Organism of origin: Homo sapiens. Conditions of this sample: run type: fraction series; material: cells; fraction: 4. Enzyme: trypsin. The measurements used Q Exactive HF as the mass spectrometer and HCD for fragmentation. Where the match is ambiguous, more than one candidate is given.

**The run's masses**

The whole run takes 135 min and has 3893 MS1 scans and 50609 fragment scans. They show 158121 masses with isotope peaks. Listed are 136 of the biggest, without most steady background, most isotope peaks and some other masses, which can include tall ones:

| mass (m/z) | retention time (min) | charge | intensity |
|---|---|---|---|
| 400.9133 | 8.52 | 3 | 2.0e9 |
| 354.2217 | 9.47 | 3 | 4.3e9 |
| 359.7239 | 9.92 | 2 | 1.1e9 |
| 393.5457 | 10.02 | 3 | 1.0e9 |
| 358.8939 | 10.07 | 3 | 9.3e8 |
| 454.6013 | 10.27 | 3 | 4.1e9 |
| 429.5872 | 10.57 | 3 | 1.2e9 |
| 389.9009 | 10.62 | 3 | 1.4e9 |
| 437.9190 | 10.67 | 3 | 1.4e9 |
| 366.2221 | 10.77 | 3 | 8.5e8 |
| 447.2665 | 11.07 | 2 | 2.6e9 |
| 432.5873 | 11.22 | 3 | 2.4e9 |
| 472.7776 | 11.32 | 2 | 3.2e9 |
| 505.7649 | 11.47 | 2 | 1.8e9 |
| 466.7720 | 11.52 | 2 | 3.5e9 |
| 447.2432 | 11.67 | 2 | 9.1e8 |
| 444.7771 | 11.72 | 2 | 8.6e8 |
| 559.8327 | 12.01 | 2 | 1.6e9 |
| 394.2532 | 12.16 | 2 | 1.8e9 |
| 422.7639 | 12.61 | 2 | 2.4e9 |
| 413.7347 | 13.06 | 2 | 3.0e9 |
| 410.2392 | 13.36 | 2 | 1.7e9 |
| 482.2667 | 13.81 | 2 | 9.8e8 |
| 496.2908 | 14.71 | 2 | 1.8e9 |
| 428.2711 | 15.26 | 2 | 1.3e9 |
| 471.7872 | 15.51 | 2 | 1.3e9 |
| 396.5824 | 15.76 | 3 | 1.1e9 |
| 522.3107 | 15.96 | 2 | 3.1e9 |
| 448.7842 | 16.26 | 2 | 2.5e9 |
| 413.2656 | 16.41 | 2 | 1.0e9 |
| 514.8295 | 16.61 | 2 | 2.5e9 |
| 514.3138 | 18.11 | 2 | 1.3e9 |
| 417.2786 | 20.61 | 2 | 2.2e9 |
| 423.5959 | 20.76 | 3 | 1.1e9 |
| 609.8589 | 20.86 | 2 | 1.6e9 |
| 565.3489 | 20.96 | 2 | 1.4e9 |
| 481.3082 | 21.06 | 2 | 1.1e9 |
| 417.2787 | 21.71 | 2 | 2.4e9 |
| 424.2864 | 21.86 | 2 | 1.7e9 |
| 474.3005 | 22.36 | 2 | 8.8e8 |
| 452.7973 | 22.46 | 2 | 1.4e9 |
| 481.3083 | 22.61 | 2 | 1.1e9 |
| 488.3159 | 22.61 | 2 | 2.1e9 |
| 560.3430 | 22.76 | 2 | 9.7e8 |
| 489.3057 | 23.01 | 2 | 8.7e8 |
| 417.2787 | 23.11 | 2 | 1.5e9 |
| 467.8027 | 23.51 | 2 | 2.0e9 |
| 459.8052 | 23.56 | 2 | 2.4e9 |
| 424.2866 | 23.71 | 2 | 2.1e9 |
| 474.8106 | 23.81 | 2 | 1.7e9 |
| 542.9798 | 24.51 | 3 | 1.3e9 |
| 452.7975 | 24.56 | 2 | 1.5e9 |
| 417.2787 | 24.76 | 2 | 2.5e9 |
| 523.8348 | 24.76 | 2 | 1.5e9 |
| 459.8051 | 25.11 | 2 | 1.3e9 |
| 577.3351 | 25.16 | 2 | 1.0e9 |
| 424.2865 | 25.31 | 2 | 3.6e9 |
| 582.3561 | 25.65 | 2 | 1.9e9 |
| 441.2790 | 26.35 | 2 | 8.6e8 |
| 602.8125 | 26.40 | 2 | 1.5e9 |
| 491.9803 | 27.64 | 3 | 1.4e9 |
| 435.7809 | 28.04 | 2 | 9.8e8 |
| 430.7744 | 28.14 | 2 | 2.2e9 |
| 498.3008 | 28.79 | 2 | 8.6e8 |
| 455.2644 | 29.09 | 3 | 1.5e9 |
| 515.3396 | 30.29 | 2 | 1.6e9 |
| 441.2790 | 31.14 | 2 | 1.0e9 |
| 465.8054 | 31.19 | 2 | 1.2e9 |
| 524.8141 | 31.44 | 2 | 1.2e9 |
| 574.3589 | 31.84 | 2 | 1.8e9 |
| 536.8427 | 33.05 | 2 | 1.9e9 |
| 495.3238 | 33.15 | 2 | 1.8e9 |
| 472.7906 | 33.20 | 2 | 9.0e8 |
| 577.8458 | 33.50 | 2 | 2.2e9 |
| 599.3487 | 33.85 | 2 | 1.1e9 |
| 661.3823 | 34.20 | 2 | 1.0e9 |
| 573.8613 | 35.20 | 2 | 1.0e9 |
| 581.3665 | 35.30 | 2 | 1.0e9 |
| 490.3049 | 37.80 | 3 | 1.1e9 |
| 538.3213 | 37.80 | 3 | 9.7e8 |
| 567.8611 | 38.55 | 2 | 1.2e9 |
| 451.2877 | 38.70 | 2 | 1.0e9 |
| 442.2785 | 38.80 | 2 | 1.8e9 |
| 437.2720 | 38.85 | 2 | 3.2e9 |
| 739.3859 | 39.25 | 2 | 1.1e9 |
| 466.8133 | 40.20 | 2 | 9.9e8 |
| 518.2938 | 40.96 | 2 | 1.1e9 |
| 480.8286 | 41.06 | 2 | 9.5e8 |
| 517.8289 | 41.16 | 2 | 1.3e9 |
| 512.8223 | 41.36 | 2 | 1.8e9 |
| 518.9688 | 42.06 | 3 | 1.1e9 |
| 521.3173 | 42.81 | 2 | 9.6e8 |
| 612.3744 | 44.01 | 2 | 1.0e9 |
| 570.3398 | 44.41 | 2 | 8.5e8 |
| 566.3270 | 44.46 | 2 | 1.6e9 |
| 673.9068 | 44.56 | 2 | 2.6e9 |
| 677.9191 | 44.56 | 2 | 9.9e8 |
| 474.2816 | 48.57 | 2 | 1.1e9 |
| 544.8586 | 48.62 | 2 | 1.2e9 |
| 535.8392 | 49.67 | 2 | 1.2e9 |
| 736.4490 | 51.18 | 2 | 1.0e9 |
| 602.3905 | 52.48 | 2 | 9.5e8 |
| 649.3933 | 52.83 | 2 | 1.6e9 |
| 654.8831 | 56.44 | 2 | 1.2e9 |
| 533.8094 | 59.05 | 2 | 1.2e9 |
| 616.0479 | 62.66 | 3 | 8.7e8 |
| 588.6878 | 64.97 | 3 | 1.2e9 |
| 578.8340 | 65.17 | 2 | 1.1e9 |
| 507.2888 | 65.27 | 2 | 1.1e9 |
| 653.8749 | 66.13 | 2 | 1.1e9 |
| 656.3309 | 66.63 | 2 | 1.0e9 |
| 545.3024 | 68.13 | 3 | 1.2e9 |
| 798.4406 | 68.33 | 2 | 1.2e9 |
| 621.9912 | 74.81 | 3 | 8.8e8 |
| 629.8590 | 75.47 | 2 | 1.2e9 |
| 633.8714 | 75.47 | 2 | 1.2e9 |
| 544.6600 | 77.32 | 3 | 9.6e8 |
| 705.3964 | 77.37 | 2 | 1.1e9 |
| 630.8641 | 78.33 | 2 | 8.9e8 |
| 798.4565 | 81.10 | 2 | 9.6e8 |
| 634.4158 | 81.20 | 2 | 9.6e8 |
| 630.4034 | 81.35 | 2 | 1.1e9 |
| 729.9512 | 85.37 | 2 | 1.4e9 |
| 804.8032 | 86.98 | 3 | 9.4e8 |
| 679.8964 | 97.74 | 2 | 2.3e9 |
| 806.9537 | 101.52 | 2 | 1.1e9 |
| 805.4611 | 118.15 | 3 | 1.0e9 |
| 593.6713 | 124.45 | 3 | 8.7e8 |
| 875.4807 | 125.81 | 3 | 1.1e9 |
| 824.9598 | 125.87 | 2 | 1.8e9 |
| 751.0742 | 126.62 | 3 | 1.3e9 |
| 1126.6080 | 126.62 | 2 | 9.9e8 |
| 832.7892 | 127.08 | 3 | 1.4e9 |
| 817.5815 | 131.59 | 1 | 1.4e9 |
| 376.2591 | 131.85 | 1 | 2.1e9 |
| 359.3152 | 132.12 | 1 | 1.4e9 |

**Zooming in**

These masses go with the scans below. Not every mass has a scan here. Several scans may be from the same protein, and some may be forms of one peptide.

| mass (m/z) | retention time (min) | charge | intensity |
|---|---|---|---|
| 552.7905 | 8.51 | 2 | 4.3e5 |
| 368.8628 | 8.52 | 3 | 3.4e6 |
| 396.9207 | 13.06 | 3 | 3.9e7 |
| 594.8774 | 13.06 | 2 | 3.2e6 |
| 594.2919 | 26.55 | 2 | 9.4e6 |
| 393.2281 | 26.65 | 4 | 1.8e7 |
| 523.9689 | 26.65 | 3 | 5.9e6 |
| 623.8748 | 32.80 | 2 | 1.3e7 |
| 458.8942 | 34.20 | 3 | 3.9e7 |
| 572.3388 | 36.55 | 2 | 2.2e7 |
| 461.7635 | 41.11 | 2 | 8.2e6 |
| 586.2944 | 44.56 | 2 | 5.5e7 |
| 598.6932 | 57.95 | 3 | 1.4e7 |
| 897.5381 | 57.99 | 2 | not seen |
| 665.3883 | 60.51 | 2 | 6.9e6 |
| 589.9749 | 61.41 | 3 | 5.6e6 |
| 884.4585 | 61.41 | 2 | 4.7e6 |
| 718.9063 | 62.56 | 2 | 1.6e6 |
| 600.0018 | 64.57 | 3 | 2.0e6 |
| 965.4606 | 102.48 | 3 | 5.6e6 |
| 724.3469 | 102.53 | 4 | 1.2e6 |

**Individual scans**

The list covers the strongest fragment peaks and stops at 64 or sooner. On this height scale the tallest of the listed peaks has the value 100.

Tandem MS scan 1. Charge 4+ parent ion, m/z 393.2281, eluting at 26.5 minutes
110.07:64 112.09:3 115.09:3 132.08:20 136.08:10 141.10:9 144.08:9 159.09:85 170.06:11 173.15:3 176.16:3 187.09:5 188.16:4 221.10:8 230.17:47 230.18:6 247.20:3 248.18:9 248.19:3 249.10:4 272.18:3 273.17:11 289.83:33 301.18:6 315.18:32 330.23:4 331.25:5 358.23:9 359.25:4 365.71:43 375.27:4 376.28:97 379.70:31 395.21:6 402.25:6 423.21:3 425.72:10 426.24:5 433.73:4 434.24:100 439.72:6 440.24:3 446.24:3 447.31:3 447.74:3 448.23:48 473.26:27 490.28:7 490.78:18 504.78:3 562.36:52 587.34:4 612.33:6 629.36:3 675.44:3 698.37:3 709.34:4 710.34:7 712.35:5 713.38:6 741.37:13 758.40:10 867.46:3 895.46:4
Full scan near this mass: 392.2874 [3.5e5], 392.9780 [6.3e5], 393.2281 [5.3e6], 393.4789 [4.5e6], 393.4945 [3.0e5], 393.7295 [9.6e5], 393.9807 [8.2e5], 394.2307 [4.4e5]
Marked peaks:
* 376.28 = y1
* 562.36 = y2
* 675.44 = y3
* 358.23 = b1
* 473.26 = b2
* 629.36 = b3
* 315.18 = b3²⁺
* 758.40 = b4
* 379.70 = b4²⁺
* 895.46 = b5
* 448.23 = b5²⁺
* 504.78 = b6²⁺
* 359.25 = y1-NH3
* 273.17 = y2-NH3²⁺
* 612.33 = b3-NH3
* 741.37 = b4-NH3
* 439.72 = b5-NH3²⁺
* 330.23 = a1
* 867.46 = a5
* 423.21 = int REH
* 110.07 = imm(H)
* 112.09 = imm(R-NH3)
* 159.09 = imm(W)
* 230.17 = tag ion
Interpretation: (tmt)-QDREHLWK(tmt), 99%

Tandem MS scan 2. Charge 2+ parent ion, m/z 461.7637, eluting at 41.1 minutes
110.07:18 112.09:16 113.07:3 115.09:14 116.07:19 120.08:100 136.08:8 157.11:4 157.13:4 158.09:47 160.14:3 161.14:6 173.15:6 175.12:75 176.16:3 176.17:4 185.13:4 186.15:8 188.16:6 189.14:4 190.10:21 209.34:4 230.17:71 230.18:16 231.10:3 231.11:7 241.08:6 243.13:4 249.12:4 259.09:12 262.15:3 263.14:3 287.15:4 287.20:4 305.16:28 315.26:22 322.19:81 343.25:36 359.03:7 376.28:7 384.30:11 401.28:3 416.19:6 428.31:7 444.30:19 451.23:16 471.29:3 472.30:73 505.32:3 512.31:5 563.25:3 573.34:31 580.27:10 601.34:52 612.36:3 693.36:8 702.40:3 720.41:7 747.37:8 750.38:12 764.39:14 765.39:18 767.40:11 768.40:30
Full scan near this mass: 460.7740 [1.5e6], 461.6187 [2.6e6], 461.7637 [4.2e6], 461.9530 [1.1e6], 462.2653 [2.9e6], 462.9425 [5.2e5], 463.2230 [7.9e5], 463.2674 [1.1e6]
Marked peaks: -
Interpretation: no peptide assigned

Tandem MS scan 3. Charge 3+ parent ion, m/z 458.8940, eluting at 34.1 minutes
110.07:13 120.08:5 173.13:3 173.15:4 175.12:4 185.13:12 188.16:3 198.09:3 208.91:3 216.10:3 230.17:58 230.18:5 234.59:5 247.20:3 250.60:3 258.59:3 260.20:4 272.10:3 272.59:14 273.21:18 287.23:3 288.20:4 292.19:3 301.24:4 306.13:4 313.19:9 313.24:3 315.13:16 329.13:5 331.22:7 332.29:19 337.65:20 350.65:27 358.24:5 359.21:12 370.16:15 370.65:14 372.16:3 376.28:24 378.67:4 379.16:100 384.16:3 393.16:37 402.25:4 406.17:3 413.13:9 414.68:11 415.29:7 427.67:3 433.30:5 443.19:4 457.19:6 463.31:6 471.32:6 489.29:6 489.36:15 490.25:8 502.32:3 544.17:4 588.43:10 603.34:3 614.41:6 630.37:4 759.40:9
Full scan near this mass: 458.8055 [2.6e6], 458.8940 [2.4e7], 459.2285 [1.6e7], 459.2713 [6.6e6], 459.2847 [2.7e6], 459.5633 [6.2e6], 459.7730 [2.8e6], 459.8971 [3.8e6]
Marked peaks: -
Interpretation: none found

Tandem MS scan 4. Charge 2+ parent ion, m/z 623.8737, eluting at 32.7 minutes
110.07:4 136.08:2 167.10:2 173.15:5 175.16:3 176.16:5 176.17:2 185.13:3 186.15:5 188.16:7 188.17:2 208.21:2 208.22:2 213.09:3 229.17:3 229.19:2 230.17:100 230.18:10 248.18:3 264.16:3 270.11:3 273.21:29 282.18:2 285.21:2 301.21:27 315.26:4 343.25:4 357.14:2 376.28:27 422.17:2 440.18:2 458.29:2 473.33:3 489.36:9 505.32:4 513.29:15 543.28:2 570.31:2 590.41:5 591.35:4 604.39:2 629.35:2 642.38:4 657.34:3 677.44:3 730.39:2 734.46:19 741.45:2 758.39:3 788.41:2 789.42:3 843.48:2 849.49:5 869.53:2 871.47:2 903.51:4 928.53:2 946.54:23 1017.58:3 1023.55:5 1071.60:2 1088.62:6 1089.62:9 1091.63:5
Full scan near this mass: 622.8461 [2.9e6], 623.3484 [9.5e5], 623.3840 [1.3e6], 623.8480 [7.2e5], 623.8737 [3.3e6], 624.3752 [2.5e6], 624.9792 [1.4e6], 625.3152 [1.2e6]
Marked peaks:
* 376.28 = y1
* 489.36 = y2
* 590.41 = y3
* 677.44 = y4
* 734.46 = y5
* 849.49 = y6
* 946.54 = y7
* 301.21 = b1
* 513.29 = b3
* 570.31 = b4
* 657.34 = b5
* 758.39 = b6
* 871.47 = b7
* 928.53 = y7-H2O
* 273.21 = a1
* 629.35 = a5
* 730.39 = a6
* 843.48 = a7
* 213.09 = int PD
* 270.11 = int PDG
* 357.14 = int PDGS
* 230.17 = tag ion
Interpretation: (tmt)-APDGSTLK(tmt), 99%

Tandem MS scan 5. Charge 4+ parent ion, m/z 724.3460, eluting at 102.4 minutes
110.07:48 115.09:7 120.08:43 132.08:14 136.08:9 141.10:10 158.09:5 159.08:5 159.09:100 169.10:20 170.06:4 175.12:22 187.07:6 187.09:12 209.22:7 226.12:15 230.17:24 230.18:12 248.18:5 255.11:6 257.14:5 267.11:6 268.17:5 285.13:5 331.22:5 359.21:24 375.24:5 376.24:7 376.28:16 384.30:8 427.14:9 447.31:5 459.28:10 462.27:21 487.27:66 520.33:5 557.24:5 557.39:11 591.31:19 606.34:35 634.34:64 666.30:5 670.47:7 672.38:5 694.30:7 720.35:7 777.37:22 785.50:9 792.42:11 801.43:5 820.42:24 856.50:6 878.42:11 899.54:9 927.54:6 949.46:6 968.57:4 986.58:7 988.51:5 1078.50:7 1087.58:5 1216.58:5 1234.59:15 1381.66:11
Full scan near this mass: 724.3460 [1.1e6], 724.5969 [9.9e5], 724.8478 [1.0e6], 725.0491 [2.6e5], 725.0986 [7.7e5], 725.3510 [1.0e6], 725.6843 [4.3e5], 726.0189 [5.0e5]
Marked peaks:
* 175.12 = y1
* 375.24 = y3
* 462.27 = y4
* 591.31 = y5
* 720.35 = y6
* 777.37 = y7
* 878.42 = y8
* 949.46 = y9
* 1078.50 = y10
* 1234.59 = y12
* 1381.66 = y13
* 359.21 = b1
* 487.27 = b2
* 634.34 = b3
* 820.42 = b4
* 988.51 = b6
* 1087.58 = b7
* 158.09 = y1-NH3
* 1216.58 = y12-H2O
* 331.22 = a1
* 459.28 = a2
* 606.34 = a3
* 792.42 = a4
* 141.10 = int PA-CO
* 159.08 = int TG
* 169.10 = int PA
* 187.07 = int GE
* 257.14 = int HF-CO
* 267.11 = int EH
* 268.17 = int PAV
* 285.13 = int HF
* 427.14 = int C(cam)EH
* 557.24 = int PAVC(cam)E
* 694.30 = int PAVC(cam)EH
* 110.07 = imm(H)
* 120.08 = imm(F)
* 159.09 = imm(W)
* 230.17 = tag ion
Interpretation: (tmt)-EQFWPAVC(cam)EHFGVEATGEESSIR, 99%

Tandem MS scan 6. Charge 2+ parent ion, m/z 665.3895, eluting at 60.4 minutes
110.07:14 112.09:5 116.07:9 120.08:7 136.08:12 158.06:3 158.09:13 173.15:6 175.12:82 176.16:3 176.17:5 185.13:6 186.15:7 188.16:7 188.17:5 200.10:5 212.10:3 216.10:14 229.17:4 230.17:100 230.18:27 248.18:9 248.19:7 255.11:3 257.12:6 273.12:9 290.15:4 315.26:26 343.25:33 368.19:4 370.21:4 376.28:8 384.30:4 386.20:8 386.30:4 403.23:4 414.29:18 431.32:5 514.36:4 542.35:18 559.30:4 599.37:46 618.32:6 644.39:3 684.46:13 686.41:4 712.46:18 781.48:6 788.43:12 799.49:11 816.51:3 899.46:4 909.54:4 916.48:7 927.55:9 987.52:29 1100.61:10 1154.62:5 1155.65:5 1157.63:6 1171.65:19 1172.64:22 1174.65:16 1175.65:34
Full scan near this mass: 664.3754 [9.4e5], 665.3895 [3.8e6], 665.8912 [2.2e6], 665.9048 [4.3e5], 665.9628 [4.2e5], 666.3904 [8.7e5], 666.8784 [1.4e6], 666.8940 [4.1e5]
Marked peaks:
* 175.12 = y1
* 290.15 = y2
* 403.23 = y3
* 618.32 = y5
* 788.43 = y7
* 916.48 = y8
* 987.52 = y9
* 343.25 = b1
* 414.29 = b2
* 542.35 = b3
* 599.37 = b4
* 712.46 = b5
* 799.49 = b6
* 927.55 = b7
* 1155.65 = b9
* 158.09 = y1-NH3
* 273.12 = y2-NH3
* 386.20 = y3-NH3
* 899.46 = y8-NH3
* 781.48 = b6-H2O
* 909.54 = b7-H2O
* 315.26 = a1
* 386.30 = a2
* 514.36 = a3
* 684.46 = a5
* 200.10 = int AQ
* 216.10 = int SQ
* 257.12 = int AQG
* 370.21 = int AQGI
* 112.09 = imm(R-NH3)
* 230.17 = tag ion
Interpretation: (tmt)-LAQGISQLDR, 99%

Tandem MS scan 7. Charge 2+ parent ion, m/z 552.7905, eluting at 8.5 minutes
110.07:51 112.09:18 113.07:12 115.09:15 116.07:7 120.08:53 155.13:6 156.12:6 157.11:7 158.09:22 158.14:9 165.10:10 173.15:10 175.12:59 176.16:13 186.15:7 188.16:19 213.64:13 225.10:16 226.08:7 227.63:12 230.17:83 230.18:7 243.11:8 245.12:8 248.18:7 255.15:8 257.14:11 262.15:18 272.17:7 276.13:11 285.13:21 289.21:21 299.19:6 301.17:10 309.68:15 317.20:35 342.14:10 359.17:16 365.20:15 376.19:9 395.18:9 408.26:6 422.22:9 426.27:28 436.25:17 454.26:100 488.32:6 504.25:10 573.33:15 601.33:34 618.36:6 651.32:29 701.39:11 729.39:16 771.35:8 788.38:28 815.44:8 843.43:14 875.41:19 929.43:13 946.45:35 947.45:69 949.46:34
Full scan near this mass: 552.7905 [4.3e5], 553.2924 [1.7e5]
Marked peaks:
* 175.12 = y1
* 262.15 = y2
* 376.19 = y3
* 504.25 = y4
* 651.32 = y5
* 788.38 = y6
* 317.20 = b1
* 454.26 = b2
* 601.33 = b3
* 729.39 = b4
* 365.20 = b4²⁺
* 843.43 = b5
* 422.22 = b5²⁺
* 157.11 = y1-H2O
* 158.09 = y1-NH3
* 245.12 = y2-NH3
* 359.17 = y3-NH3
* 771.35 = y6-NH3
* 436.25 = b2-H2O
* 289.21 = a1
* 426.27 = a2
* 573.33 = a3
* 701.39 = a4
* 815.44 = a5
* 243.11 = int QN
* 257.14 = int HF-CO
* 276.13 = int FQ
* 285.13 = int HF
* 110.07 = imm(H)
* 112.09 = imm(R-NH3)
* 120.08 = imm(F)
* 230.17 = tag ion
Interpretation: (tmt)-SHFQNSR, 99%

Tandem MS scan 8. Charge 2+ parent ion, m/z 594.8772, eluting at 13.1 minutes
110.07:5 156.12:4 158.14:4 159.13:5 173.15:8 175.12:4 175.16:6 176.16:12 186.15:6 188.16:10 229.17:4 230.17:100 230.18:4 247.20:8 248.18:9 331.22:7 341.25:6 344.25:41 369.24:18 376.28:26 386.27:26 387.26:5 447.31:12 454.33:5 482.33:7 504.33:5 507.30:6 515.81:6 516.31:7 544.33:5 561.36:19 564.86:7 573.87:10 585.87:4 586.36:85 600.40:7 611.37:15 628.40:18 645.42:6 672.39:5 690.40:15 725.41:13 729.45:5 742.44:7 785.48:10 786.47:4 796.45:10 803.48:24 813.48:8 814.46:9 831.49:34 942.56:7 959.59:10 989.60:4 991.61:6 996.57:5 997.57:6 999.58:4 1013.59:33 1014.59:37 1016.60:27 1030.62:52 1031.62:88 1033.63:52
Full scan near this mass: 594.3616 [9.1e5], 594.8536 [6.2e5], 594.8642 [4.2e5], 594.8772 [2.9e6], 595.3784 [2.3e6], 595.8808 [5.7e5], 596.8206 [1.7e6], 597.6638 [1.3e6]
Marked peaks:
* 376.28 = y1
* 447.31 = y2
* 690.40 = y5
* 803.48 = y6
* 386.27 = b1
* 742.44 = b5
* 813.48 = b6
* 672.39 = y5-H2O
* 482.33 = b2-NH3
* 725.41 = b5-NH3
* 796.45 = b6-NH3
* 785.48 = a6
* 585.87 = precursor-H2O²⁺
* 586.36 = precursor-NH3²⁺
* 230.17 = tag ion
Interpretation: (tmt)-RLGDAAK(tmt), 85%

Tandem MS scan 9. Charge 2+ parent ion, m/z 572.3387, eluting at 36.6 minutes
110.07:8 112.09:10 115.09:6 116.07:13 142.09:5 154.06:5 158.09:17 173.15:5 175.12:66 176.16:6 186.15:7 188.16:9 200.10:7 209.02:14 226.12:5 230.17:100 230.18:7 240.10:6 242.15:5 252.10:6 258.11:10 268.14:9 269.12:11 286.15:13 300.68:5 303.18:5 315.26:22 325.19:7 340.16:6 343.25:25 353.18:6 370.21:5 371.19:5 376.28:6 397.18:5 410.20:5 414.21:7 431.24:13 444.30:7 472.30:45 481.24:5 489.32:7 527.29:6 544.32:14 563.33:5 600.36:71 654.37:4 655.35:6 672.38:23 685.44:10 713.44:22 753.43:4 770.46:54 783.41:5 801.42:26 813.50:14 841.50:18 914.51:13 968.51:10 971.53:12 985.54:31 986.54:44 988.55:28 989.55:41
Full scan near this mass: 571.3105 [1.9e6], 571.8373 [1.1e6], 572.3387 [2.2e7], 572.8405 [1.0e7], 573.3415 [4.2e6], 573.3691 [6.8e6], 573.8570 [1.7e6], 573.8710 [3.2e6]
Marked peaks:
* 175.12 = y1
* 303.18 = y2
* 431.24 = y4
* 544.32 = y5
* 672.38 = y6
* 801.42 = y7
* 343.25 = b1
* 472.30 = b2
* 600.36 = b3
* 713.44 = b4
* 770.46 = b5
* 841.50 = b6
* 158.09 = y1-NH3
* 286.15 = y2-NH3
* 414.21 = y4-NH3
* 527.29 = y5-NH3
* 655.35 = y6-NH3
* 783.41 = y7-H2O
* 753.43 = b5-NH3
* 315.26 = a1
* 444.30 = a2
* 685.44 = a4
* 813.50 = a6
* 563.33 = precursor-H2O²⁺
* 200.10 = int AQ
* 240.10 = int EQ-H2O
* 242.15 = int QL
* 258.11 = int EQ
* 353.18 = int EQL-H2O
* 370.21 = int QLGA
* 371.19 = int EQL
* 112.09 = imm(R-NH3)
* 230.17 = tag ion
Interpretation: (tmt)-LEQLGAQR, 99%

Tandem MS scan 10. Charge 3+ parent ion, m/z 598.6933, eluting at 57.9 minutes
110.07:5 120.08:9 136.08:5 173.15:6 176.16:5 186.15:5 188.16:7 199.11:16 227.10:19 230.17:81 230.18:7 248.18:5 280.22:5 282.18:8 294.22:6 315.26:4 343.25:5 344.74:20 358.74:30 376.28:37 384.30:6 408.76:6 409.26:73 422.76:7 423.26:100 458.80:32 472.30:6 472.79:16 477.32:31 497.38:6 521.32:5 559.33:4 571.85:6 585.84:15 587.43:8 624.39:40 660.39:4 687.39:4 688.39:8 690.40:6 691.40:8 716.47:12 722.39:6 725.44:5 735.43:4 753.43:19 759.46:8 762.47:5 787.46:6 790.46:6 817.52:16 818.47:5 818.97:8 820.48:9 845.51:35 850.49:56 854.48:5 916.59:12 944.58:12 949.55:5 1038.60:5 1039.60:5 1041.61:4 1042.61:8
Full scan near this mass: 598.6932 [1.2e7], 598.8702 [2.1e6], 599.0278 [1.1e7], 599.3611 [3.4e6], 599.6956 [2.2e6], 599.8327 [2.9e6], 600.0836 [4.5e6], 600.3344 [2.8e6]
Marked peaks:
* 376.28 = y1
* 477.32 = y2
* 624.39 = y3
* 753.43 = y4
* 850.49 = y5
* 949.55 = y6
* 587.43 = b1
* 294.22 = b1²⁺
* 716.47 = b2
* 358.74 = b2²⁺
* 845.51 = b3
* 423.26 = b3²⁺
* 944.58 = b4
* 472.79 = b4²⁺
* 521.32 = b5²⁺
* 585.84 = b6²⁺
* 735.43 = y4-H2O
* 817.52 = a3
* 916.59 = a4
* 199.11 = int PE-CO
* 227.10 = int PE
* 120.08 = imm(F)
* 230.17 = tag ion
Interpretation: (tmt)-K(tmt)EEVPEFTK(tmt), 99%

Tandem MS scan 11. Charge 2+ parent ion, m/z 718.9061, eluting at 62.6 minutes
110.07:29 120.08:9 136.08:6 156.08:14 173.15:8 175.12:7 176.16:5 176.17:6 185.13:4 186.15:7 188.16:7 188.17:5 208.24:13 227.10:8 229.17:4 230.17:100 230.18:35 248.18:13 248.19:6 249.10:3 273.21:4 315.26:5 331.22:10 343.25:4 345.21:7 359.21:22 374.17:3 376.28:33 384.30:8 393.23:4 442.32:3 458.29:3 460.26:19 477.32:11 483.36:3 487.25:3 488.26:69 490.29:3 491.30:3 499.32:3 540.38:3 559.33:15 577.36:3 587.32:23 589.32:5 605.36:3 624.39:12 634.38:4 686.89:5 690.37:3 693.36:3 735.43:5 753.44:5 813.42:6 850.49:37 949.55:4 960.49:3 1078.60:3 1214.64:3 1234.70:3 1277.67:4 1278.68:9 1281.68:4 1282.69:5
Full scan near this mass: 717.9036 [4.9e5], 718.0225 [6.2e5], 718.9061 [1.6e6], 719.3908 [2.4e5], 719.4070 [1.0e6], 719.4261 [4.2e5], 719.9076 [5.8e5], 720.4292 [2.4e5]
Against scan 10, the neutral mass is about 357.26 Da lighter. The peaks in common include scan 10's y1, y2, y3, y4, y5 and y6. Shifted by that mass: scan 10's b2 to 359.21 (b1 here), b3 to 488.26 (b2 here), b4 to 587.32 (b3 here).
Marked peaks:
* 376.28 = y1
* 477.32 = y2
* 624.39 = y3
* 753.44 = y4
* 850.49 = y5
* 949.55 = y6
* 1078.60 = y7
* 359.21 = b1
* 488.26 = b2
* 587.32 = b3
* 813.42 = b5
* 960.49 = b6
* 735.43 = y4-H2O
* 331.22 = a1
* 460.26 = a2
* 559.33 = a3
* 227.10 = int PE
* 374.17 = int PEF
* 120.08 = imm(F)
* 230.17 = tag ion
Interpretation: (tmt)-EEVPEFTK(tmt), 99%

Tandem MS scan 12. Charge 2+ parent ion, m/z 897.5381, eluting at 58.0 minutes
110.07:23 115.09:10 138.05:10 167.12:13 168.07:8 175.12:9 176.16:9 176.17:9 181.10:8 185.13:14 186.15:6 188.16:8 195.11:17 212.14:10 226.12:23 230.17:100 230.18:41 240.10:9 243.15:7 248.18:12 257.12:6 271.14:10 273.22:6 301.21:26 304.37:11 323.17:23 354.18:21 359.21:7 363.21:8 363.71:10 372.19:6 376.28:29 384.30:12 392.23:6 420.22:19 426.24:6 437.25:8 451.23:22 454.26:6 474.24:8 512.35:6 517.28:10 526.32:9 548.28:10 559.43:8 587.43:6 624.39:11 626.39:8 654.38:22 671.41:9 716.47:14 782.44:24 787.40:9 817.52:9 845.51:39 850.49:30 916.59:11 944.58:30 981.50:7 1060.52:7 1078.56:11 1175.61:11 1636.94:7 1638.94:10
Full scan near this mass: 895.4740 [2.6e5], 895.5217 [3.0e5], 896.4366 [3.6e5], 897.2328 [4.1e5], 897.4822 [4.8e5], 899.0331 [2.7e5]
Same neutral mass as scan 10, at another charge and at about the same time. Recurring here: scan 10's b1, b2, b3, b4, y1, y3 and y5.
Marked peaks:
* 376.28 = y1
* 624.39 = y3
* 850.49 = y5
* 587.43 = b1
* 716.47 = b2
* 845.51 = b3
* 944.58 = b4
* 559.43 = a1
* 817.52 = a3
* 916.59 = a4
* 230.17 = tag ion
Interpretation: (tmt)-K(tmt)EEVPEFTK(tmt), 98%

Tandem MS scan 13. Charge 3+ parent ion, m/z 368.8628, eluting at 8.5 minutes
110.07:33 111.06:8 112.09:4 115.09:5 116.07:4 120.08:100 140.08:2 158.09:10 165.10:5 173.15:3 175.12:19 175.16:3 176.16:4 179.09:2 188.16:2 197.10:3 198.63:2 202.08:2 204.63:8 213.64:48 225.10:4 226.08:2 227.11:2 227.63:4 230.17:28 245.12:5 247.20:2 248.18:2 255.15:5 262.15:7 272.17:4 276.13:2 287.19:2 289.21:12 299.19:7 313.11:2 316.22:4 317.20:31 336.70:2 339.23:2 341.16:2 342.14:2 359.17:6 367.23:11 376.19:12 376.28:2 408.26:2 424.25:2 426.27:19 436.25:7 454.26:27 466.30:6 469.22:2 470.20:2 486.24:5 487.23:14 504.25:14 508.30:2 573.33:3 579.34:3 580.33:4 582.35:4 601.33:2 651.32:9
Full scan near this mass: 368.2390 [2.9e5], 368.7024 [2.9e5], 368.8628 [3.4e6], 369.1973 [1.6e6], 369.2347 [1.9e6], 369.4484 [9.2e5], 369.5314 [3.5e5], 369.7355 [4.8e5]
The same neutral mass as scan 7, at another charge and at about the same time. Recurring here: scan 7's b1, b2, b3, y1, y2, y3, y4 and y5.
Marked peaks:
* 175.12 = y1
* 262.15 = y2
* 376.19 = y3
* 504.25 = y4
* 651.32 = y5
* 317.20 = b1
* 454.26 = b2
* 227.63 = b2²⁺
* 601.33 = b3
* 158.09 = y1-NH3
* 245.12 = y2-NH3
* 359.17 = y3-NH3
* 486.24 = y4-H2O
* 487.23 = y4-NH3
* 436.25 = b2-H2O
* 289.21 = a1
* 426.27 = a2
* 573.33 = a3
* 202.08 = int NS
* 276.13 = int FQ
* 110.07 = imm(H)
* 112.09 = imm(R-NH3)
* 120.08 = imm(F)
* 230.17 = tag ion
Interpretation: (tmt)-SHFQNSR, 99%

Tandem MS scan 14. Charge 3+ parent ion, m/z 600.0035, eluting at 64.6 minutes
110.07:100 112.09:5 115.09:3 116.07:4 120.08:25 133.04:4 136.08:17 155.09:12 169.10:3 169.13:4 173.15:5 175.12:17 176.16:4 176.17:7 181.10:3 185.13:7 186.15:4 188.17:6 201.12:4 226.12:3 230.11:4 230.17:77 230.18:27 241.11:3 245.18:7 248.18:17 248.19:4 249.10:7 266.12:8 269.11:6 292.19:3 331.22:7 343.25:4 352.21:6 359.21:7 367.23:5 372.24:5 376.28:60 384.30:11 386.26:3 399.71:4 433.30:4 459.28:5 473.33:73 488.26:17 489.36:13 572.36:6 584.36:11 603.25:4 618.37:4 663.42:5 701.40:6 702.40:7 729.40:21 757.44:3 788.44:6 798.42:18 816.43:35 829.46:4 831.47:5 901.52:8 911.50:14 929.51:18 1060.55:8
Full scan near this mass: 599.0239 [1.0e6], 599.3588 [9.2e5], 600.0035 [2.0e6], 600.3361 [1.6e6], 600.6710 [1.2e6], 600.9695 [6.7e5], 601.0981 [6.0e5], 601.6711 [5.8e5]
Marked peaks:
* 376.28 = y1
* 473.33 = y2
* 359.21 = b1
* 488.26 = b2
* 729.40 = b4
* 816.43 = b5
* 929.51 = b6
* 1060.55 = b7
* 584.36 = y3-NH3
* 798.42 = b5-H2O
* 911.50 = b6-H2O
* 331.22 = a1
* 701.40 = a4
* 788.44 = a5
* 901.52 = a6
* 201.12 = int SL
* 226.12 = int QP
* 241.11 = int MH-CO
* 266.12 = int HQ
* 269.11 = int MH
* 110.07 = imm(H)
* 230.17 = tag ion
Interpretation: (tmt)-EELQSLMHQPK(tmt), 99%

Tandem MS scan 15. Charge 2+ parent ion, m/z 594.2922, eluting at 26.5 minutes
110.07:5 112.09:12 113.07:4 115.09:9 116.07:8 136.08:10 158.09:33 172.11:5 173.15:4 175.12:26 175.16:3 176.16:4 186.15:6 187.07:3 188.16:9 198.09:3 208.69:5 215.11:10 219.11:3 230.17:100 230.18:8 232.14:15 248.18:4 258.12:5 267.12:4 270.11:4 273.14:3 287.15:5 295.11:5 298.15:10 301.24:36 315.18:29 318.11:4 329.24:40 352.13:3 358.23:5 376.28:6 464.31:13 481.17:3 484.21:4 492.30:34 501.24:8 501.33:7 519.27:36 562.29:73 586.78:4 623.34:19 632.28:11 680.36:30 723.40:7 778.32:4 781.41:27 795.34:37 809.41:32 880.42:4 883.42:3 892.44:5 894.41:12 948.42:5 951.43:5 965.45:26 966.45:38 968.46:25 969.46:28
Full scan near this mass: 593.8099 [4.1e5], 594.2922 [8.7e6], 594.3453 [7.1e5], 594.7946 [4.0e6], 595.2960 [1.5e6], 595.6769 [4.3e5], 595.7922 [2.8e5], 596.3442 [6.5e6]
Marked peaks:
* 175.12 = y1
* 232.14 = y2
* 329.24 = b1
* 492.30 = b2
* 623.34 = b3
* 680.36 = b4
* 809.41 = b5
* 158.09 = y1-NH3
* 215.11 = y2-NH3
* 315.18 = y3-CH4SO
* 501.24 = y5-CH4SO
* 632.28 = y6-CH4SO
* 795.34 = y7-CH4SO
* 892.44 = b6-CH4SO
* 301.24 = a1
* 464.31 = a2
* 781.41 = a5
* 562.29 = precursor-CH4SO²⁺
* 318.11 = int MGE
* 352.13 = int YMG
* 481.17 = int YMGE
* 112.09 = imm(R-NH3)
* 136.08 = imm(Y)
* 230.17 = tag ion
Interpretation: (tmt)-VYMGEM(ox)GR, 99%

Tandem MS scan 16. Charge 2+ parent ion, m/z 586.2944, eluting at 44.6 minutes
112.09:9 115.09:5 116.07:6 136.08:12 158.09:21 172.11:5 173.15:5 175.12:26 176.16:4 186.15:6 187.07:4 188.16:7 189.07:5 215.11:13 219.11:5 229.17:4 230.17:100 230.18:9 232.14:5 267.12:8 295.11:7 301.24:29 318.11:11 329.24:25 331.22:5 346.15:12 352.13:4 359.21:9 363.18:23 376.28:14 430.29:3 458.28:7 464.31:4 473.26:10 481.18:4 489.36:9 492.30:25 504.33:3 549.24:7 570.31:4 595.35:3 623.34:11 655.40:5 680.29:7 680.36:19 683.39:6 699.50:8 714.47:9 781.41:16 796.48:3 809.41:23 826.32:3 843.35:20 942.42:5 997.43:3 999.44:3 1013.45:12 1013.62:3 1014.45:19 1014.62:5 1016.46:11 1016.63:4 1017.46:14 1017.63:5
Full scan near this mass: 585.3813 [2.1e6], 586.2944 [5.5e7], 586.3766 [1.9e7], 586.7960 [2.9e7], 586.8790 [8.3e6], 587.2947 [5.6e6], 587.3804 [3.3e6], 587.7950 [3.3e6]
Against scan 15, this peptide measures about 16.00 Da lighter. Recurring here: scan 15's b1, b2, b3, b4, b5, y1 and y2.
Marked peaks:
* 175.12 = y1
* 232.14 = y2
* 363.18 = y3
* 549.24 = y5
* 680.29 = y6
* 843.35 = y7
* 329.24 = b1
* 492.30 = b2
* 623.34 = b3
* 680.36 = b4
* 809.41 = b5
* 158.09 = y1-NH3
* 215.11 = y2-NH3
* 346.15 = y3-NH3
* 826.32 = y7-NH3
* 301.24 = a1
* 464.31 = a2
* 595.35 = a3
* 781.41 = a5
* 187.07 = int GE
* 189.07 = int MG
* 267.12 = int YM-CO
* 295.11 = int YM
* 318.11 = int MGE
* 352.13 = int YMG
* 481.18 = int YMGE
* 112.09 = imm(R-NH3)
* 136.08 = imm(Y)
* 230.17 = tag ion
Interpretation: (tmt)-VYMGEMGR, 99%

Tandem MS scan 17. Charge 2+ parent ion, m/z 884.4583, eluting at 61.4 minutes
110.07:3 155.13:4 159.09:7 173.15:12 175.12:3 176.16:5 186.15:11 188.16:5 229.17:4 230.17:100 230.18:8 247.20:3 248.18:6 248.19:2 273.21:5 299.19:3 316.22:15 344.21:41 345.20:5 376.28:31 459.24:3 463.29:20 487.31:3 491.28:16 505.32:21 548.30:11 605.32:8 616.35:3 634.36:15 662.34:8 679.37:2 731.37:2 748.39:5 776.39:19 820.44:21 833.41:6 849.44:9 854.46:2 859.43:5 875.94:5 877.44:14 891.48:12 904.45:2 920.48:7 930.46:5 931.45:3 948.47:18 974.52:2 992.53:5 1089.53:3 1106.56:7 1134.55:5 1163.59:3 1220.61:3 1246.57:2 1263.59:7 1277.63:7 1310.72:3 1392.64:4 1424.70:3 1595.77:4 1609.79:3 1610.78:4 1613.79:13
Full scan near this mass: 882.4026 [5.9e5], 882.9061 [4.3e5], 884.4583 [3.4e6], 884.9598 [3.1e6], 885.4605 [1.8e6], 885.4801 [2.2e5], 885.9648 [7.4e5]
Marked peaks:
* 376.28 = y1
* 505.32 = y2
* 634.36 = y3
* 820.44 = y4
* 891.48 = y5
* 992.53 = y6
* 1106.56 = y7
* 1163.59 = y8
* 1220.61 = y9
* 1277.63 = y10
* 1424.70 = y11
* 344.21 = b1
* 491.28 = b2
* 548.30 = b3
* 605.32 = b4
* 662.34 = b5
* 776.39 = b6
* 877.44 = b7
* 948.47 = b8
* 1134.55 = b9
* 1263.59 = b10
* 1392.64 = b11
* 487.31 = y2-H2O
* 616.35 = y3-H2O
* 974.52 = y6-H2O
* 1089.53 = y7-NH3
* 859.43 = b7-H2O
* 930.46 = b8-H2O
* 931.45 = b8-NH3
* 1246.57 = b10-NH3
* 316.22 = a1
* 463.29 = a2
* 748.39 = a6
* 849.44 = a7
* 920.48 = a8
* 875.94 = precursor-NH3²⁺
* 159.09 = imm(W)
* 230.17 = tag ion
Interpretation: (tmt)-NFGGGNTAWEEK(tmt), 99%

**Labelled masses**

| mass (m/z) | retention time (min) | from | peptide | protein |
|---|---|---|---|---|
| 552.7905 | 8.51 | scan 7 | (tmt)-SHFQNSR | PBXIP1 |
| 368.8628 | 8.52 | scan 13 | (tmt)-SHFQNSR | PBXIP1 |
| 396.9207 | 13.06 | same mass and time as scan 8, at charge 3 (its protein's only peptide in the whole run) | (tmt)-RLGDAAK(tmt) | RNF130 (or a close relative) (rests on one peptide) |
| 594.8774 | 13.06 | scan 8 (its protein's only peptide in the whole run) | (tmt)-RLGDAAK(tmt) | RNF130 (or a close relative) (rests on one peptide) |
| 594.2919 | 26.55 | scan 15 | (tmt)-VYMGEM(ox)GR | POR |
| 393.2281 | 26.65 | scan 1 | (tmt)-QDREHLWK(tmt) | POR |
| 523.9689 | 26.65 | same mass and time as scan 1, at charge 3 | (tmt)-QDREHLWK(tmt) | POR |
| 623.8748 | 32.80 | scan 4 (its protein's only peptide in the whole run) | (tmt)-APDGSTLK(tmt) | SLC26A6 (rests on one peptide) |
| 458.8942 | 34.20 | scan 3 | unknown | - |
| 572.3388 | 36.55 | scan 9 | (tmt)-LEQLGAQR | POR |
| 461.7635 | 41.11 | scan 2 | unknown | - |
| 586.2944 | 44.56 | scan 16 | (tmt)-VYMGEMGR | POR |
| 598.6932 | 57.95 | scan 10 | (tmt)-K(tmt)EEVPEFTK(tmt) | POR |
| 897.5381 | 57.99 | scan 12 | (tmt)-K(tmt)EEVPEFTK(tmt) | POR |
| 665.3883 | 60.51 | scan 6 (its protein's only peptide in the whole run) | (tmt)-LAQGISQLDR | COG5 (rests on one peptide) |
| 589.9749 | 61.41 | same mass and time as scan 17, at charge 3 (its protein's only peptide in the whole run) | (tmt)-NFGGGNTAWEEK(tmt) | CRELD2 (rests on one peptide) |
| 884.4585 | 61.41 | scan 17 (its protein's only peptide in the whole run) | (tmt)-NFGGGNTAWEEK(tmt) | CRELD2 (rests on one peptide) |
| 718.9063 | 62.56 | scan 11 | (tmt)-EEVPEFTK(tmt) | POR |
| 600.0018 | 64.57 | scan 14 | (tmt)-EELQSLMHQPK(tmt) | PBXIP1 |
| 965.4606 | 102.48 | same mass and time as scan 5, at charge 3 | (tmt)-EQFWPAVC(cam)EHFGVEATGEESSIR | POR |
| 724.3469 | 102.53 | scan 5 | (tmt)-EQFWPAVC(cam)EHFGVEATGEESSIR | POR |

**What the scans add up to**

- Scans 1, 5, 9, 10, 11, 12, 15 and 16: 6 peptides of NADPH--cytochrome P450 reductase (POR, P16435). These scans cover residues 48-56, 192-199, 221-243, 258-265 and 611-618 of its 677 residues.
- Scans 7, 13 and 14: 2 peptides of Pre-B-cell leukemia transcription factor-interacting protein 1 (PBXIP1, Q96AQ6). These scans cover residues 294-304 and 464-470 of its 731 residues.